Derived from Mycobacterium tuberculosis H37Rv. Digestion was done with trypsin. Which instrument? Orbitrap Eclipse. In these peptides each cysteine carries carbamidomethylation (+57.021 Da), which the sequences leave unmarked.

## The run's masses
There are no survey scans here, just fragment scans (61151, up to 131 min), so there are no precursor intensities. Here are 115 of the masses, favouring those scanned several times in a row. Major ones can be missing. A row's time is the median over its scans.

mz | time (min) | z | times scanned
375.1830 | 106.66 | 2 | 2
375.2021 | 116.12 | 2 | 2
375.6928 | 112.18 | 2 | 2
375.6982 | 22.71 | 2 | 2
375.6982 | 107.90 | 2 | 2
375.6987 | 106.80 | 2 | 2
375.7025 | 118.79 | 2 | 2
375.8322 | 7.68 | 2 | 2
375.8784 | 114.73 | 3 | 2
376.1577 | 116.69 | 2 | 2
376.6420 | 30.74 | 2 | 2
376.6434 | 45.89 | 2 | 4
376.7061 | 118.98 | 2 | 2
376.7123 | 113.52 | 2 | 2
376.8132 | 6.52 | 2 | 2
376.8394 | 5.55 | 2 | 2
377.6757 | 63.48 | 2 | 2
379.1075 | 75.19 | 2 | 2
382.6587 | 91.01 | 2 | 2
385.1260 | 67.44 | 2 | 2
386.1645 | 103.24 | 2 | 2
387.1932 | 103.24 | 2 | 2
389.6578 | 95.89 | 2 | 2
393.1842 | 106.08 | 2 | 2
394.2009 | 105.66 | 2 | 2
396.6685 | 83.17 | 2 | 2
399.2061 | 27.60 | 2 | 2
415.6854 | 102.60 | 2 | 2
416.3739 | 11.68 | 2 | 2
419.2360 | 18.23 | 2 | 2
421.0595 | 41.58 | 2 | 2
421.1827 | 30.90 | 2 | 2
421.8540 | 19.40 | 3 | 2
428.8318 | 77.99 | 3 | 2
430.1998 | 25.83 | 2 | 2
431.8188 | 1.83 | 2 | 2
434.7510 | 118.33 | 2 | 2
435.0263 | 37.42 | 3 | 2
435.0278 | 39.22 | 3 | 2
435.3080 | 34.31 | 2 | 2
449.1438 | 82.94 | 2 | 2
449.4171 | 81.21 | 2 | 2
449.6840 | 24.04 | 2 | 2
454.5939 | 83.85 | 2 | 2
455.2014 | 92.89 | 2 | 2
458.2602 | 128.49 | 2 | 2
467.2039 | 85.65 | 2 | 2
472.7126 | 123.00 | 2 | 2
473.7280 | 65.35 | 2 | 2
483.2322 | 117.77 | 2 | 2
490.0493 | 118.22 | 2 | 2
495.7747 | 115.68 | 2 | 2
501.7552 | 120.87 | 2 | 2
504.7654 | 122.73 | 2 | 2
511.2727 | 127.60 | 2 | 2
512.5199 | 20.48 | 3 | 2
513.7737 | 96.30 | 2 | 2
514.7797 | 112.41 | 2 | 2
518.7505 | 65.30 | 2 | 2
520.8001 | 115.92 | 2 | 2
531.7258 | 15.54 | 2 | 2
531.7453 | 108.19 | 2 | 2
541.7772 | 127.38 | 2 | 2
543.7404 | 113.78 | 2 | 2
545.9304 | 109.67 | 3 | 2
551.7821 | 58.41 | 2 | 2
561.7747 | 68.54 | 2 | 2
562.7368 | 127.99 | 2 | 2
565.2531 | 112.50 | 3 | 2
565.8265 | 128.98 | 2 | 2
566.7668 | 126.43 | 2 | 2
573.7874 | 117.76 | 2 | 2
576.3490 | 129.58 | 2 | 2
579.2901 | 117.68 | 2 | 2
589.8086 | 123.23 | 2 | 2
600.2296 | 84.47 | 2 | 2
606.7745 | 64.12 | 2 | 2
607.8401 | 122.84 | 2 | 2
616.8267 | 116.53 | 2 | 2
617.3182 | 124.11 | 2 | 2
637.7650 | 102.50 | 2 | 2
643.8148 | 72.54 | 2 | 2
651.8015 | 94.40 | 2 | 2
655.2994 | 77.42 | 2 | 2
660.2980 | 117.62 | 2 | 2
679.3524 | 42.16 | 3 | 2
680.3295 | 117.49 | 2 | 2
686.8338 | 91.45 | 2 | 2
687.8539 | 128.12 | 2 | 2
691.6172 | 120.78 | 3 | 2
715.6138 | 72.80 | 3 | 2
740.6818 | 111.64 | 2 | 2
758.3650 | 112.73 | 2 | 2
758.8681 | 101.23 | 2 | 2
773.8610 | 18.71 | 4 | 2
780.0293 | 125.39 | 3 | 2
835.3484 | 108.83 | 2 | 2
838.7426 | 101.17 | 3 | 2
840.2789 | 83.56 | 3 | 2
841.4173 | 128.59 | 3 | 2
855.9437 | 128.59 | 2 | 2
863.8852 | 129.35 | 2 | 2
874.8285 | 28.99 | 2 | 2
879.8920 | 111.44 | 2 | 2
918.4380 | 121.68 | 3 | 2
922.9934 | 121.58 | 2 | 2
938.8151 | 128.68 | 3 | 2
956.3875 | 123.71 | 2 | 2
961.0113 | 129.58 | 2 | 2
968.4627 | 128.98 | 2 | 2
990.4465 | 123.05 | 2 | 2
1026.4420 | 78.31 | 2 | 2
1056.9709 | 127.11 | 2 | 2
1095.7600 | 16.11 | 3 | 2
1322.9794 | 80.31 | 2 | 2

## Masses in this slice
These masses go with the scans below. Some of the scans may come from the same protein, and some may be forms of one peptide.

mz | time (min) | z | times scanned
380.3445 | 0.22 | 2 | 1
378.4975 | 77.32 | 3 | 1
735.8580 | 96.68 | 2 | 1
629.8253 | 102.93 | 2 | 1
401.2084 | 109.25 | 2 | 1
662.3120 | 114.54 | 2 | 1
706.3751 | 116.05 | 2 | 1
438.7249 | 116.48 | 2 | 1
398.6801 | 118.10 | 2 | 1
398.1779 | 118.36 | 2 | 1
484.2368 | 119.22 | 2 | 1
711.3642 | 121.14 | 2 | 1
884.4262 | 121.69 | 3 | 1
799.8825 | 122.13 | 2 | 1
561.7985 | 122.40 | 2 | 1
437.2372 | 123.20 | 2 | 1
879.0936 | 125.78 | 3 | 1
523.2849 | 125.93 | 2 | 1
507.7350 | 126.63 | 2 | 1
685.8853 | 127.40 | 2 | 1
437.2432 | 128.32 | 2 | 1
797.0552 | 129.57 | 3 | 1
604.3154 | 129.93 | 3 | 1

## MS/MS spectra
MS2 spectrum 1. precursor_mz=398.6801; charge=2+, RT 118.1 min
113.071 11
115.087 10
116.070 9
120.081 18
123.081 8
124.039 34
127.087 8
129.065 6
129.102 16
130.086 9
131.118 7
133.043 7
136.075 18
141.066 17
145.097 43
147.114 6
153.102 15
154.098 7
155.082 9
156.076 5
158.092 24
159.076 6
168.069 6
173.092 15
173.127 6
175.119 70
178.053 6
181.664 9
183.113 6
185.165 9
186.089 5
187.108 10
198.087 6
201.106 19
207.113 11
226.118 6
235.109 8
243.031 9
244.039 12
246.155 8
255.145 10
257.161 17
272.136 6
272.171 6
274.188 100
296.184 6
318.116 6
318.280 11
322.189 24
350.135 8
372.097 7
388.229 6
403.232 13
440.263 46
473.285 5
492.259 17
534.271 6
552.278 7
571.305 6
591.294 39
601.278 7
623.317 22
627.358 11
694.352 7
Peak labels: 175.119: y1; 274.188: y2; 403.232: y3; 534.271: y4; 591.294: y5; 158.092: y1-NH3; 257.161: y2-NH3; 141.066: b2-CH4SO; 198.087: b3-CH4SO
What it could be:
1. GM[Oxidation]GMEVR with an M+1 precursor (confidence 99%)

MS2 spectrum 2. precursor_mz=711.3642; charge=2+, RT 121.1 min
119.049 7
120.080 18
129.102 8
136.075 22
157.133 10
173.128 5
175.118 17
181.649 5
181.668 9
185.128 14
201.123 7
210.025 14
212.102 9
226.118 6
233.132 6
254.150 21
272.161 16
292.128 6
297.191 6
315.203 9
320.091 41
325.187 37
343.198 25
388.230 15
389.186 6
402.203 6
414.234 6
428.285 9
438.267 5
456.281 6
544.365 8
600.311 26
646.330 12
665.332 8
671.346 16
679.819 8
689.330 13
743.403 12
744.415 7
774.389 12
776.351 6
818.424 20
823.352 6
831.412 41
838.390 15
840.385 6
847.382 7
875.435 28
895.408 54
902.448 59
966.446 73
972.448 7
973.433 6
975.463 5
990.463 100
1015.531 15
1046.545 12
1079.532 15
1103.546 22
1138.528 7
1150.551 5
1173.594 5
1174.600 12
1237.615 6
Peak labels: 175.118: y1; 838.390: y7; 895.408: y8; 966.446: y9; 1079.532: y10; 185.128: b2; 272.161: b3; 343.198: b4; 456.281: b5; 646.330: y5-CH4SO; 774.389: y7-CH4SO; 831.412: y8-CH4SO; 902.448: y9-CH4SO; 1015.531: y10-CH4SO; 1173.594: y12-CH4SO; 254.150: b3-H2O; 325.187: b4-H2O; 438.267: b5-H2O; 157.133: a2; 315.203: a4; 428.285: a5; 226.118: int GAP; 136.075: imm. Y
What it could be:
1. LASAIAGGAPM[Oxidation]YQR (confidence 99%)

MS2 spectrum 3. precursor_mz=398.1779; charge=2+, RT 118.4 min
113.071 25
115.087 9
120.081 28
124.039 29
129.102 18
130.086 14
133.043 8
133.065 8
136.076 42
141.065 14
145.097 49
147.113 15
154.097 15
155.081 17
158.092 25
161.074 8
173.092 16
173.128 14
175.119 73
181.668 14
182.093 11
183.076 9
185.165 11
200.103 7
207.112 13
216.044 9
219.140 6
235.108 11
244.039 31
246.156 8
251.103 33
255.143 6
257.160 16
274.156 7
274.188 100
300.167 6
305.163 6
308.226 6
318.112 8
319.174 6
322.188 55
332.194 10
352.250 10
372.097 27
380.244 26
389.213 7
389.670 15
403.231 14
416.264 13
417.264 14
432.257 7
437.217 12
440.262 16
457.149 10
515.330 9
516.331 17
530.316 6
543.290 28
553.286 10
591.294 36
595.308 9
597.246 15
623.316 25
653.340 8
Peak labels: 175.119: y1; 274.188: y2; 403.231: y3; 591.294: y5; 158.092: y1-NH3; 257.160: y2-NH3; 141.065: b2-CH4SO; 389.670: p-NH3²⁺; 318.112: int GME
What it could be:
1. GM[Oxidation]GMEVR (confidence 95%)

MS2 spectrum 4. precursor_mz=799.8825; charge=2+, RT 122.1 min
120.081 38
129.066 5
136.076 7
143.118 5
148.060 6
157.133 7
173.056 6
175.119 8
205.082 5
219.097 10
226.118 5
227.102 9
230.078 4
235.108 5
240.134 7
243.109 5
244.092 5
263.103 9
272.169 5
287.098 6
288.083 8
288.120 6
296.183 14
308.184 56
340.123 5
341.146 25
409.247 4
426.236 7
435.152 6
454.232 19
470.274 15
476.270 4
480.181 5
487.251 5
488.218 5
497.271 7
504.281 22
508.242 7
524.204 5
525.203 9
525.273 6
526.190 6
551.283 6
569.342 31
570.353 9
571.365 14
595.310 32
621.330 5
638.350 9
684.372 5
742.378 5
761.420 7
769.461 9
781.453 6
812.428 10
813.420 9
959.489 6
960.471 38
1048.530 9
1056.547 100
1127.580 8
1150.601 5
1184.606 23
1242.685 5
Peak labels: 175.119: y1; 272.169: y2; 470.274: y4; 569.342: y5; 684.372: y6; 812.428: y8; 959.489: y9; 1056.547: y10; 1127.580: y11; 1184.606: y12; 230.078: b3; 287.098: b4; 525.203: b7-H2O; 526.190: b7-NH3; 226.118: int GAP; 243.109: int GQG; 244.092: int GAD; 120.081: imm. F
What it could be:
1. GGDGQGAPFGADVPTPR (confidence 99%)

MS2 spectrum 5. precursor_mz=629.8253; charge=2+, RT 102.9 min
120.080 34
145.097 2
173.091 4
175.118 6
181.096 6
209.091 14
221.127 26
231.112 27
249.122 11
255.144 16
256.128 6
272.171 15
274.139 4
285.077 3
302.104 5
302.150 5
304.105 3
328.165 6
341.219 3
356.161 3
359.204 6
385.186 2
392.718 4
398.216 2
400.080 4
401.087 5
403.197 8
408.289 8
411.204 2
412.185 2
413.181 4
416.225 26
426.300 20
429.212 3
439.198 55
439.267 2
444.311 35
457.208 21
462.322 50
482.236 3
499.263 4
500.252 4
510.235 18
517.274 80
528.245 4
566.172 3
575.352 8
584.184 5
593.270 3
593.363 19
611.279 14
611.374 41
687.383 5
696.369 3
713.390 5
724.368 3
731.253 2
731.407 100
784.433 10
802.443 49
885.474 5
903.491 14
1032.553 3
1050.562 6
Peak labels: 175.118: y1; 272.171: y2; 359.204: y3; 416.225: y4; 517.274: y5; 731.407: y7; 802.443: y8; 903.491: y9; 1050.562: y10; 209.091: b2; 356.161: b3; 457.208: b4; 528.245: b5; 255.144: y2-NH3; 398.216: y4-H2O; 499.263: y5-H2O; 713.390: y7-H2O; 784.433: y8-H2O; 392.718: y8-H2O²⁺; 885.474: y9-H2O; 1032.553: y10-H2O; 439.198: b4-H2O; 510.235: b5-H2O; 611.279: b6-H2O; 724.368: b7-H2O; 181.096: a2; 328.165: a3; 429.212: a4; 500.252: a5; 145.097: int TA-CO; 173.091: int TA; 221.127: int FT-CO; 231.112: int FT-H2O; 249.122: int FT; 256.128: int TAT-H2O; 274.139: int TAT; 120.080: imm. F
What it could be:
1. [Gln->pyro-Glu]-QPFTATITGSPR (confidence 99%)

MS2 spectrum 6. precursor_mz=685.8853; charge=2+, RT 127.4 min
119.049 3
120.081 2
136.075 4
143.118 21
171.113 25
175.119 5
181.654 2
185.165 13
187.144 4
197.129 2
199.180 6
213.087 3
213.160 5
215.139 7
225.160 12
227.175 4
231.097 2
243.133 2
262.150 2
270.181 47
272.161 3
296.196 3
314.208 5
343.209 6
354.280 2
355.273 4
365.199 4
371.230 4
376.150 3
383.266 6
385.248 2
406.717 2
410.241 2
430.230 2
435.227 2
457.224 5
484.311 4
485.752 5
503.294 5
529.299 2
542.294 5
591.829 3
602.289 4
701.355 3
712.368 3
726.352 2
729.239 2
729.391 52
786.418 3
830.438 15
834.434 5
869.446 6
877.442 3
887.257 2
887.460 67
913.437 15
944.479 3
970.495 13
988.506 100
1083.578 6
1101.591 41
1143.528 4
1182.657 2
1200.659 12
Peak labels: 175.119: y1; 262.150: y2; 503.294: y4; 729.391: y6; 365.199: y6²⁺; 830.438: y7; 887.460: y8; 988.506: y9; 1101.591: y10; 1200.659: y11; 171.113: b2; 270.181: b3; 383.266: b4; 484.311: b5; 712.368: y6-NH3; 406.717: y7-H2O²⁺; 869.446: y8-H2O; 435.227: y8-H2O²⁺; 970.495: y9-H2O; 485.752: y9-H2O²⁺; 1083.578: y10-H2O; 542.294: y10-H2O²⁺; 1182.657: y11-H2O; 591.829: y11-H2O²⁺; 143.118: a2; 355.273: a4; 185.165: int VI-CO; 187.144: int IT-CO; 197.129: int IT-H2O; 213.160: int VI; 215.139: int IT; 272.161: int ITG; 296.196: int VIT-H2O; 314.208: int VIT; 371.230: int VITG
What it could be:
1. AVVITGTPEQLSR (confidence 99%)

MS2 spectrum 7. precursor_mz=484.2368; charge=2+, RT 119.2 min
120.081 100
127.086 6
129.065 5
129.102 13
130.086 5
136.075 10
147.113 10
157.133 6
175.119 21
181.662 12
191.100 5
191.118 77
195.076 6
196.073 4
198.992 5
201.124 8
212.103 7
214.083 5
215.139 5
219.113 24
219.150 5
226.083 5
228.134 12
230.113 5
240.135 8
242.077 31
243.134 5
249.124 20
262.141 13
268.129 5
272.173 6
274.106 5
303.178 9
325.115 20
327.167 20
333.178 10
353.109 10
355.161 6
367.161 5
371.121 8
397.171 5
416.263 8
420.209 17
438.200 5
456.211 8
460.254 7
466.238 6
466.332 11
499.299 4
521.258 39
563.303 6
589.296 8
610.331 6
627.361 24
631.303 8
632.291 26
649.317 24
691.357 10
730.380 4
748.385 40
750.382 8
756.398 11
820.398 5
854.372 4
Peak labels: 175.119: y1; 303.178: y2; 416.263: y3; 563.303: y4; 691.357: y5; 820.398: y6; 499.299: y4-CH4SO; 627.361: y5-CH4SO; 756.398: y6-CH4SO; 249.124: a2; 120.081: imm. F
What it could be:
1. FEQM[Oxidation]LQR (confidence 99%)
Probable second peptide in the scan: AFVQTSADK [z=2] - 147.113: y1; 219.113: b2; 262.141: y2; 333.178: y3; 420.209: y4; 521.258: y5; 649.317: y6; 748.385: y7

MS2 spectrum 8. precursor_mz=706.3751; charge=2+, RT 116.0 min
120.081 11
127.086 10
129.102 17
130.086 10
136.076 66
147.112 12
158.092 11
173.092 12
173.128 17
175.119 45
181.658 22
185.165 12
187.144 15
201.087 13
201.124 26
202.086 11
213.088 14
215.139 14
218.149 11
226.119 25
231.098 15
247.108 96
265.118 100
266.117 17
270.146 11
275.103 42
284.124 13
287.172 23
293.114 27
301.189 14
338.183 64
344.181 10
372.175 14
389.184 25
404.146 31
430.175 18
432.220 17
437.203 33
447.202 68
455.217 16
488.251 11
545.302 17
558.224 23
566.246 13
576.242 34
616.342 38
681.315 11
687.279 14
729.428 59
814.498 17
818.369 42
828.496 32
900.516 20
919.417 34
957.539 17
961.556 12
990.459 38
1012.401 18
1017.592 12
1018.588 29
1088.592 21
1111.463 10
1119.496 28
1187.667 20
Peak labels: 175.119: y1; 432.220: y3; 545.302: y4; 616.342: y5; 729.428: y6; 828.496: y7; 957.539: y8; 455.217: b4; 158.092: y1-NH3; 437.203: b4-H2O; 566.246: b5-H2O; 213.088: a2
What it could be:
1. [Gln->pyro-Glu]-QEITEVIALQER (confidence 99%)

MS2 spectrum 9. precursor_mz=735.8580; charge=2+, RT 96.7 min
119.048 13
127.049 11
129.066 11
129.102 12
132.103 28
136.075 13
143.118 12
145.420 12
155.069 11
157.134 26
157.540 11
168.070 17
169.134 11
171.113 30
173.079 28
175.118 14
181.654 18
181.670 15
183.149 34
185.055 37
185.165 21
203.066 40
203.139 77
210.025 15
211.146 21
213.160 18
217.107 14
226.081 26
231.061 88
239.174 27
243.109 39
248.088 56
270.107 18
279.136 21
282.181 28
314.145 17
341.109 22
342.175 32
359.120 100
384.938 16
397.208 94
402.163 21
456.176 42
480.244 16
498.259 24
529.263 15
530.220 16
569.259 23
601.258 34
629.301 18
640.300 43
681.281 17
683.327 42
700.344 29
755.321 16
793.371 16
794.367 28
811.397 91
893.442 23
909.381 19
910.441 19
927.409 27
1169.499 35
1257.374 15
Peak labels: 132.103: y1; 203.139: y2; 231.061: b2; 359.120: b3; 456.176: b4; 569.259: b5; 640.300: b6; 755.321: b7; 927.409: b9; 1169.499: b11; 341.109: b3-H2O; 909.381: b9-H2O; 203.066: a2; 282.181: int PLA; 314.145: int ANQ; 397.208: int PLAD; 402.163: int DTAN; 498.259: int PLADT
What it could be:
1. DDQPLADTANQVAL (confidence 99%)

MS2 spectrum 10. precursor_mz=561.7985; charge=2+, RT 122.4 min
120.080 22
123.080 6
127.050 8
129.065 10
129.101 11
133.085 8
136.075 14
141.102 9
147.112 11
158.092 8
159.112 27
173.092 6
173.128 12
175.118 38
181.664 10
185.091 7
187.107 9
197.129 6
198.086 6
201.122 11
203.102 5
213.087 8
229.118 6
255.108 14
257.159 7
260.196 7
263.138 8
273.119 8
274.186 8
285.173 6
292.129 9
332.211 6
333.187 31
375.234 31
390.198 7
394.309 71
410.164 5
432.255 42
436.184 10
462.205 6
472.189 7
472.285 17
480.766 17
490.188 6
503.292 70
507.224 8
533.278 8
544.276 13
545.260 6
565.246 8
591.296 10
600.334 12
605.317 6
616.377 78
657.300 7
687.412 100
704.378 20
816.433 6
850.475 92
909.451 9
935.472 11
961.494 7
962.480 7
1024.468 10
Peak labels: 175.118: y1; 274.186: y2; 375.234: y3; 432.255: y4; 503.292: y5; 616.377: y6; 687.412: y7; 850.475: y8; 273.119: b3; 436.184: b4; 158.092: y1-NH3; 257.159: y2-NH3; 480.766: y9-H2O²⁺; 127.050: b2-H2O; 255.108: b3-H2O; 490.188: b5-NH3; 129.065: int AG; 173.128: int TV-CO; 201.122: int TV; 292.129: int QY; 136.075: imm. Y
What it could be:
1. GSQYAIAGTVR (confidence 99%)

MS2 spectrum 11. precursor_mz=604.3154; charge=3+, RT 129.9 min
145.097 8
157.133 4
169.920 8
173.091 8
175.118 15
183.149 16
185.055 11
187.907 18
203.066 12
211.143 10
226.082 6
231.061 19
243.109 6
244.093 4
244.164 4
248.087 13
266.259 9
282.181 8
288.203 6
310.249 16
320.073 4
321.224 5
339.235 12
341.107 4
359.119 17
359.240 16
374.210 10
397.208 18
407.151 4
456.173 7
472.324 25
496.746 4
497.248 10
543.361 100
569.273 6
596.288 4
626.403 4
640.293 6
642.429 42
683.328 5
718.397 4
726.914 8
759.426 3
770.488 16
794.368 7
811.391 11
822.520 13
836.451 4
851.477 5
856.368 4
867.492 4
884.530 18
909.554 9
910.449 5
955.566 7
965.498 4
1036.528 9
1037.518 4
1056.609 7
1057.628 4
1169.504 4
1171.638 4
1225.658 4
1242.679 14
Against scan 9, this peptide measures about 340.22 Da heavier. Shared peaks include that scan's b2, b3, b4, b6 and b11. Shifted by that mass: scan 9's y1 to 472.324 (y4 here), y2 to 543.361 (y5 here).
Peak labels: 175.118: y1; 288.203: y2; 359.240: y3; 472.324: y4; 543.361: y5; 642.429: y6; 770.488: y7; 884.530: y8; 955.566: y9; 1056.609: y10; 1171.638: y11; 1242.679: y12; 726.914: y14²⁺; 231.061: b2; 359.119: b3; 456.173: b4; 640.293: b6; 856.368: b8; 1169.504: b11; 1225.658: y12-NH3; 718.397: y14-NH3²⁺; 341.107: b3-H2O; 203.066: a2; 145.097: int TA-CO; 173.091: int TA; 183.149: int PL-CO; 211.143: int PL; 243.109: int NQ; 244.093: int DQ; 282.181: int PLA; 397.208: int PLAD
What it could be:
1. DDQPLADTANQVALAIR (confidence 99%)

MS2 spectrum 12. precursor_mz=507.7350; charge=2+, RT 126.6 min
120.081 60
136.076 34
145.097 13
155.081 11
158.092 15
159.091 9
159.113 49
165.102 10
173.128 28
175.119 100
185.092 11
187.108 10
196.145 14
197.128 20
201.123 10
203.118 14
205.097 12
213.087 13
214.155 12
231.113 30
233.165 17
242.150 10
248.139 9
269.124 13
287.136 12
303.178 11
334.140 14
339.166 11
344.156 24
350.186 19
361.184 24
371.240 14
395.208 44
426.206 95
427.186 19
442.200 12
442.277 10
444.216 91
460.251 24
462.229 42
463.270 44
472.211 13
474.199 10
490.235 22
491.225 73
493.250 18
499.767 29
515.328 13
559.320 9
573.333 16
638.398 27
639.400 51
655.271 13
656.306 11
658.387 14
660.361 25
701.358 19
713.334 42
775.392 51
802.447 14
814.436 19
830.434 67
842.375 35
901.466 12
Peak labels: 175.119: y1; 303.178: y3; 493.250: y4; 656.306: y5; 713.334: y6; 842.375: y7; 472.211: y8²⁺; 158.092: y1-NH3; 155.081: b2-H2O; 145.097: a2; 136.076: imm. Y; 159.091: imm. W
What it could be:
1. ATEGYW[Trp->Kynurenin]AGR (confidence 90%)

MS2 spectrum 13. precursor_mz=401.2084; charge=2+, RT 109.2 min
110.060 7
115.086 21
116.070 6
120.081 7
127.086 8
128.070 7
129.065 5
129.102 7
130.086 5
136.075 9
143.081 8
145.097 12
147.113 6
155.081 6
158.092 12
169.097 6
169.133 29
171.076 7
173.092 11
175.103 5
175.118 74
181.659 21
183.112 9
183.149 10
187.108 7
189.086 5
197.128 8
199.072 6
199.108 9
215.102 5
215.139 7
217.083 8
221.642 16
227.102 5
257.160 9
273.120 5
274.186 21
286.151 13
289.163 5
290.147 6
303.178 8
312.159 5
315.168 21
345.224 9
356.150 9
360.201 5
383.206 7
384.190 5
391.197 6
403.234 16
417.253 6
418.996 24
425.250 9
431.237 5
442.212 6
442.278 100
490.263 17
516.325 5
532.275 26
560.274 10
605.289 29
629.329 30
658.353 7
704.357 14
Peak labels: 175.118: y1; 274.186: y2; 403.234: y3; 532.275: y4; 629.329: y5; 315.168: y5²⁺; 173.092: b2; 158.092: y1-NH3; 257.160: y2-NH3; 155.081: b2-H2O; 145.097: a2; 356.150: int PEE
What it could be:
1. ATPEEVR (confidence 80%)

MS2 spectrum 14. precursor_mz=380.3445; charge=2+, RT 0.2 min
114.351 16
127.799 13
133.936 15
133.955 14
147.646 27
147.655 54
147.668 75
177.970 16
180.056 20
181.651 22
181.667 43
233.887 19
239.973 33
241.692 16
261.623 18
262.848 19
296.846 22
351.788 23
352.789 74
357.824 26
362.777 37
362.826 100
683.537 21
Peak labels: nothing assigned
What it could be: none found

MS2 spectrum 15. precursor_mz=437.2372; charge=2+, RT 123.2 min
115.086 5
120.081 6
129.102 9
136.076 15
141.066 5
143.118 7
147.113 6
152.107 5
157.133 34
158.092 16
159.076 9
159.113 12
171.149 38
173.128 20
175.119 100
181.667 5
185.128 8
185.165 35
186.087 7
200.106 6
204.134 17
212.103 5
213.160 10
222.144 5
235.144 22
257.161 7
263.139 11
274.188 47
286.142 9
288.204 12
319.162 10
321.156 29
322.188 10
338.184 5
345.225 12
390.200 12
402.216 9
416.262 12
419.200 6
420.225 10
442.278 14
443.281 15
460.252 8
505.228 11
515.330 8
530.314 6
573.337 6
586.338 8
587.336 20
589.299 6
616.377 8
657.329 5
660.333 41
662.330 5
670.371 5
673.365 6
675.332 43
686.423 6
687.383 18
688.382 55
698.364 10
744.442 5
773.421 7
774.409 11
Peak labels: 147.113: y1; 204.134: y2; 319.162: y3; 390.200: y4; 505.228: y5; 675.332: y7; 774.409: y8; 129.102: y1-H2O; 657.329: y7-H2O; 171.149: a2
What it could be:
1. VVGLDADGK (confidence 99%)

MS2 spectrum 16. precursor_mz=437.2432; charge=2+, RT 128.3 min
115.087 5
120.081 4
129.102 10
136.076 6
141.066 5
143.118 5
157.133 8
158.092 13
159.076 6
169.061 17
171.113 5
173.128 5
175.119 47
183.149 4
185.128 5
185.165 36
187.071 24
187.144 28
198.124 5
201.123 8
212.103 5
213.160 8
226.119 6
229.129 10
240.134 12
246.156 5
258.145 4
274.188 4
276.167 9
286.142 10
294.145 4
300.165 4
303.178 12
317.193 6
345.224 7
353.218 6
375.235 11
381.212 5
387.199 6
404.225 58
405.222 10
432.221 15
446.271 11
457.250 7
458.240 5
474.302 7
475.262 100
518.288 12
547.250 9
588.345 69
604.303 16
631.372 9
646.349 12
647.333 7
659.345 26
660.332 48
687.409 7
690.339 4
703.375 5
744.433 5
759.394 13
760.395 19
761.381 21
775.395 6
Peak labels: 175.119: y1; 246.156: y2; 317.193: y3; 404.225: y4; 475.262: y5; 588.345: y6; 687.409: y7; 744.433: y8; 187.071: b2; 286.142: b3; 158.092: y1-NH3; 229.129: y2-NH3; 300.165: y3-NH3; 387.199: y4-NH3; 457.250: y5-H2O; 458.240: y5-NH3; 169.061: b2-H2O; 381.212: b4-H2O; 159.076: a2; 258.145: a3; 157.133: int LA-CO; 185.128: int LA; 185.165: int VL-CO; 213.160: int VL
What it could be:
1. EGVLASAAR (confidence 99%)

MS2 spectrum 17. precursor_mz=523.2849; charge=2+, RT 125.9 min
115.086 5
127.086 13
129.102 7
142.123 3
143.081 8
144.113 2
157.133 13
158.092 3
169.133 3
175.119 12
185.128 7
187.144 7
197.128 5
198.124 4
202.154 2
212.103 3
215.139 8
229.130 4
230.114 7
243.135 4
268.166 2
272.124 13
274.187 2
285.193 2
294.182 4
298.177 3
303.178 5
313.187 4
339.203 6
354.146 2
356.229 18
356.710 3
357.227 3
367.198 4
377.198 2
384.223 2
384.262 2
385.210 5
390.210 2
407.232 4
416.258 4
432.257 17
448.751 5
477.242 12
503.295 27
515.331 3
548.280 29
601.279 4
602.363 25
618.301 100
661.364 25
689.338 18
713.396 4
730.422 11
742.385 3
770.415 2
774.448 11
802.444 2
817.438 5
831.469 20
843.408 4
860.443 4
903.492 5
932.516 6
Peak labels: 175.119: y1; 390.210: y3; 477.242: y4; 548.280: y5; 661.364: y6; 774.448: y7; 903.492: y8; 143.081: b2; 272.124: b3; 385.210: b4; 158.092: y1-NH3; 367.198: b4-H2O; 115.086: a2
What it could be:
1. AAELLASTNR (confidence 99%)
Probable second peptide in the scan: LTTQVSLAGR [z=2] - 215.139: b2; 303.178: y3; 503.295: y5; 602.363: y6; 730.422: y7; 831.469: y8; 932.516: y9

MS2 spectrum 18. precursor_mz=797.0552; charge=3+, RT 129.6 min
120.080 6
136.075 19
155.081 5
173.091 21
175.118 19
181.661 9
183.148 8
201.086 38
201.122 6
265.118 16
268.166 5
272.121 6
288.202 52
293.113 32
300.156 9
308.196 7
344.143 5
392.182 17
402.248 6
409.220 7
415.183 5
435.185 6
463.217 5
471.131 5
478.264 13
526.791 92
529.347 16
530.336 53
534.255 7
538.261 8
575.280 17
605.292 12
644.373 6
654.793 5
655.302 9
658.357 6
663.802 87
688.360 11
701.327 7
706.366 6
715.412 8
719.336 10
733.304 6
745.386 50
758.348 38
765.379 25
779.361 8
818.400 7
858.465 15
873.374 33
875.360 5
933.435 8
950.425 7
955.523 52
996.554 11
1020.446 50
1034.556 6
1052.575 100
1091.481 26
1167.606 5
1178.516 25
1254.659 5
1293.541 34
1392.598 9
Peak labels: 175.118: y1; 288.202: y2; 575.280: y5; 688.360: y6; 745.386: y7; 858.465: y8; 955.523: y9; 478.264: y9²⁺; 1052.575: y10; 526.791: y10²⁺; 1167.606: y11; 293.113: b2; 392.182: b3; 463.217: b4; 534.255: b5; 605.292: b6; 719.336: b8; 818.400: b9; 933.435: b10; 1034.556: y10-H2O; 701.327: b8-H2O; 265.118: a2; 268.166: int PIG; 308.196: int PPI; 344.143: int DDL; 136.075: imm. Y
What it could be:
1. YEVAAAGGVDTTSDPPIGLGDDLR (confidence 99%)
Probable second peptide in the scan: AEVDSAFDGYEFSR [z=2] - 201.086: b2; 300.156: b3; 409.220: y3; 415.183: b4; 538.261: y4; 758.348: y6; 873.374: y7; 1020.446: y8; 1091.481: y9; 1178.516: y10; 1293.541: y11; 1392.598: y12

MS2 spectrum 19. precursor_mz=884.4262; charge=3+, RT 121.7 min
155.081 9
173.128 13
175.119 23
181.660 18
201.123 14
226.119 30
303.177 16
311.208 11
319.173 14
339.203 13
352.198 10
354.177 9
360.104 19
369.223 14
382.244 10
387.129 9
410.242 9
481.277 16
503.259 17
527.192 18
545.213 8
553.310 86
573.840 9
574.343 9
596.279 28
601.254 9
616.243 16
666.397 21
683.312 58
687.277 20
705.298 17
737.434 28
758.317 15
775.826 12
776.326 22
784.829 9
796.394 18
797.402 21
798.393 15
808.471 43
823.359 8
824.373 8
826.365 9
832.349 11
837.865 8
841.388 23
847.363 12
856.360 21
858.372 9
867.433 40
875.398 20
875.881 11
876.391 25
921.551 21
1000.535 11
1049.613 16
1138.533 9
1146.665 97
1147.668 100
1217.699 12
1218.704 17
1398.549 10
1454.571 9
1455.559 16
Peak labels: 175.119: y1; 369.223: y3; 553.310: y5; 666.397: y6; 737.434: y7; 808.471: y8; 921.551: y9; 1049.613: y11; 1146.665: y12; 573.840: y12²⁺; 1217.699: y13; 705.298: b7; 776.326: b8; 875.398: b9; 352.198: y3-NH3; 387.129: b3-H2O; 545.213: b5-H2O; 616.243: b6-H2O; 687.277: b7-H2O; 758.317: b8-H2O; 858.372: b9-NH3; 155.081: int PG; 226.119: int APG; 339.203: int PGAI; 360.104: int DED; 410.242: int PGAIA; 481.277: int PGAIAA; 574.343: y12²⁺ isotope; 1147.668: y12 isotope; 1218.704: y13 isotope
What it could be:
1. EQM[Oxidation]SAAAAVDEDAEAPGAIAALPSPPR (confidence 99%)

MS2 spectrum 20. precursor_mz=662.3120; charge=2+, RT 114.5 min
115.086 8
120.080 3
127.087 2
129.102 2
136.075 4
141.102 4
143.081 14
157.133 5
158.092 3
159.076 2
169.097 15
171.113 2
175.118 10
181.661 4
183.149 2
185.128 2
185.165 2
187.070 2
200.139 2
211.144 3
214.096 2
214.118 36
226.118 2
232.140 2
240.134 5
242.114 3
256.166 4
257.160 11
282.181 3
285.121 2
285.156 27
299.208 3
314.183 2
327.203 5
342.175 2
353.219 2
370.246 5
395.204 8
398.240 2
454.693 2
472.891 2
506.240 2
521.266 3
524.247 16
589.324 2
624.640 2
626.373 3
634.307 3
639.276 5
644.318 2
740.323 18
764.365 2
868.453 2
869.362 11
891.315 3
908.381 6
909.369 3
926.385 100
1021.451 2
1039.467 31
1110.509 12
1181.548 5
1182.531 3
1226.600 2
Peak labels: 175.118: y1; 232.140: y2; 395.204: y3; 524.247: y4; 639.276: y5; 740.323: y6; 869.362: y7; 926.385: y8; 1039.467: y9; 1110.509: y10; 1181.548: y11; 143.081: b2; 214.118: b3; 285.156: b4; 398.240: b5; 158.092: y1-NH3; 506.240: y4-H2O; 908.381: y8-H2O; 909.369: y8-NH3; 454.693: y8-H2O²⁺; 1021.451: y9-H2O; 115.086: a2; 257.160: a4; 370.246: a5; 157.133: int AI-CO; 159.076: int GE-CO; 171.113: int IG; 185.128: int AI; 187.070: int GE; 256.166: int AAI; 327.203: int AAAI; 136.075: imm. Y
What it could be:
1. AAAAIGETDEYGR (confidence 99%)

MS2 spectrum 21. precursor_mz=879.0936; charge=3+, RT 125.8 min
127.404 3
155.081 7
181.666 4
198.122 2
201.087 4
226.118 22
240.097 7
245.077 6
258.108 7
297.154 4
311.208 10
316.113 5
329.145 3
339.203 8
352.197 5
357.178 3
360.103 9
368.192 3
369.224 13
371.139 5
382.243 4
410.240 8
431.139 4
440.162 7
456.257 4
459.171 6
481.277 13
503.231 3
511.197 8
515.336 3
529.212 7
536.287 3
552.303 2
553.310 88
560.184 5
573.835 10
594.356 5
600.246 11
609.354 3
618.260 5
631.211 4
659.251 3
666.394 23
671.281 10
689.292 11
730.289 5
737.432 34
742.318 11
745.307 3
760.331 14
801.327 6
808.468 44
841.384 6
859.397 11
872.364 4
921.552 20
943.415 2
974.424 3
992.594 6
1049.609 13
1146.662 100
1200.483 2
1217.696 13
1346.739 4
Relative to scan 19, the neutral mass is about 16.00 Da lighter. The peaks in common include that scan's y6, y7, y8, y9, y11, y12, y12²⁺ and y13. Moved by the same mass: that scan's b7 to 689.292, b8 to 760.331, b9 to 859.397.
Peak labels: 369.224: y3; 456.257: y4; 553.310: y5; 666.394: y6; 737.432: y7; 808.468: y8; 921.552: y9; 992.594: y10; 1049.609: y11; 1146.662: y12; 573.835: y12²⁺; 1217.696: y13; 609.354: y13²⁺; 1346.739: y14; 258.108: b2; 618.260: b6; 689.292: b7; 760.331: b8; 859.397: b9; 974.424: b10; 352.197: y3-NH3; 536.287: y5-NH3; 240.097: b2-H2O; 371.139: b3-H2O; 529.212: b5-H2O; 600.246: b6-H2O; 671.281: b7-H2O; 742.318: b8-H2O; 841.384: b9-H2O; 1200.483: b12-H2O; 155.081: int PG; 201.087: int AE; 226.118: int APG; 245.077: int DE; 297.154: int APGA; 316.113: int EDA; 339.203: int PGAI; 357.178: int AAVD; 360.103: int DED; 410.240: int PGAIA; 431.139: int DEDA; 459.171: int VDED; 481.277: int PGAIAA
What it could be:
1. EQMSAAAAVDEDAEAPGAIAALPSPPR (confidence 99%)

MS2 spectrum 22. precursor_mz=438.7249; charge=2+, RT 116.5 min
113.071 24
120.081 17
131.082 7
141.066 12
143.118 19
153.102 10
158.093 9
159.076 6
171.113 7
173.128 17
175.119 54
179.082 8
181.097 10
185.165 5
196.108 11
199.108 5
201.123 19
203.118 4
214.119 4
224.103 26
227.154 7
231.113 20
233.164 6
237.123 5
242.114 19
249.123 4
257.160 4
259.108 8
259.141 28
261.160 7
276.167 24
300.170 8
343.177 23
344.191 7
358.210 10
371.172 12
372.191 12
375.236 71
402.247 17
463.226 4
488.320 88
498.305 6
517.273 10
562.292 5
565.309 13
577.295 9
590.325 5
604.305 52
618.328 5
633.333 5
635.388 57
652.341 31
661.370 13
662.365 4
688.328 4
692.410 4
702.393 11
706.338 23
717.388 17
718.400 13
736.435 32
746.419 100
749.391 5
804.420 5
Peak labels: 175.119: y1; 375.236: y3; 577.295: y5; 706.338: y6; 171.113: b2; 158.093: y1-NH3; 358.210: y3-NH3; 237.123: y4-NH3²⁺; 688.328: y6-H2O; 153.102: b2-H2O; 143.118: a2
What it could be:
1. AVESDSLR (confidence 95%)
Probable second peptide in the scan: ASLSDQVR [z=2] - 159.076: b2; 402.247: y3; 517.273: y4; 604.305: y5; 717.388: y6; 804.420: y7

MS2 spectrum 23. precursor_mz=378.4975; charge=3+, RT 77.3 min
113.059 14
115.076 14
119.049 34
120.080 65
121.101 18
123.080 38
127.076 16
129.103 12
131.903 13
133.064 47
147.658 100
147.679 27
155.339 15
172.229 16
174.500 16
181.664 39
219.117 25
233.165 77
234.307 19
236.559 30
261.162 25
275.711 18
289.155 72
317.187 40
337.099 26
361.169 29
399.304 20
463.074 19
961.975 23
Peak labels: nothing assigned
What it could be: no peptide assigned

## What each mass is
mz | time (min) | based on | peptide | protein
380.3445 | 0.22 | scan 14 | unknown | -
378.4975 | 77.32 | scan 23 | unknown | -
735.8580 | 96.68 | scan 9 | DDQPLADTANQVAL | metE
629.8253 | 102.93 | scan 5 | [Gln->pyro-Glu]-QPFTATITGSPR | metE
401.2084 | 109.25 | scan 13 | ATPEEVR (uncertain) | ftsK, if the peptide is right
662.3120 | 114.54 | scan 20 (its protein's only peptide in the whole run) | AAAAIGETDEYGR | Conserved protein (O06310) (rests on one peptide)
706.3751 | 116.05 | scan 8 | [Gln->pyro-Glu]-QEITEVIALQER | metE
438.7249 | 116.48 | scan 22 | AVESDSLR | amiB1
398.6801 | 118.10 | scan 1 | GM[Oxidation]GMEVR with an M+1 precursor | fas
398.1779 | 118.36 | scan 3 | GM[Oxidation]GMEVR | fas
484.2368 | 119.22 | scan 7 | FEQM[Oxidation]LQR | fas
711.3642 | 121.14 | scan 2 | LASAIAGGAPM[Oxidation]YQR | fas
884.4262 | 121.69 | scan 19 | EQM[Oxidation]SAAAAVDEDAEAPGAIAALPSPPR | fas
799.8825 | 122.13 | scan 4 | GGDGQGAPFGADVPTPR | helY
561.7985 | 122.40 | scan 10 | GSQYAIAGTVR | fas
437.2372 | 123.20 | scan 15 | VVGLDADGK | Rv0883c
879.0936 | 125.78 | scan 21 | EQMSAAAAVDEDAEAPGAIAALPSPPR | fas
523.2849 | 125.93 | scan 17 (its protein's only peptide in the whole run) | AAELLASTNR | rpsT (rests on one peptide)
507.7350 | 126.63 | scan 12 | ATEGYW[Trp->Kynurenin]AGR | metE
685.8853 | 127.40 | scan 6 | AVVITGTPEQLSR | fas
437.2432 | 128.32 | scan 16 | EGVLASAAR | fas
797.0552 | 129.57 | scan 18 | YEVAAAGGVDTTSDPPIGLGDDLR | fadA2
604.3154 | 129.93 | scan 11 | DDQPLADTANQVALAIR | metE

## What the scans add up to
- Scans 1, 2, 3, 6, 7, 10, 16, 19 and 21: 7 peptides of Probable fatty acid synthase Fas (Fatty acid synthetase) (fas, P95029). These scans cover residues 235-247, 773-779, 1345-1351, 1523-1533, 1977-1985, 2394-2420 and 3021-3034 of its 3069 residues.
- Scans 5, 8, 9, 11 and 12: 5 peptides of 5-methyltetrahydropteroyltriglutamate--homocysteine methyltransferase (metE, P9WK07). These scans cover residues 8-19, 29-37, 469-480 and 572-588 of its 759 residues.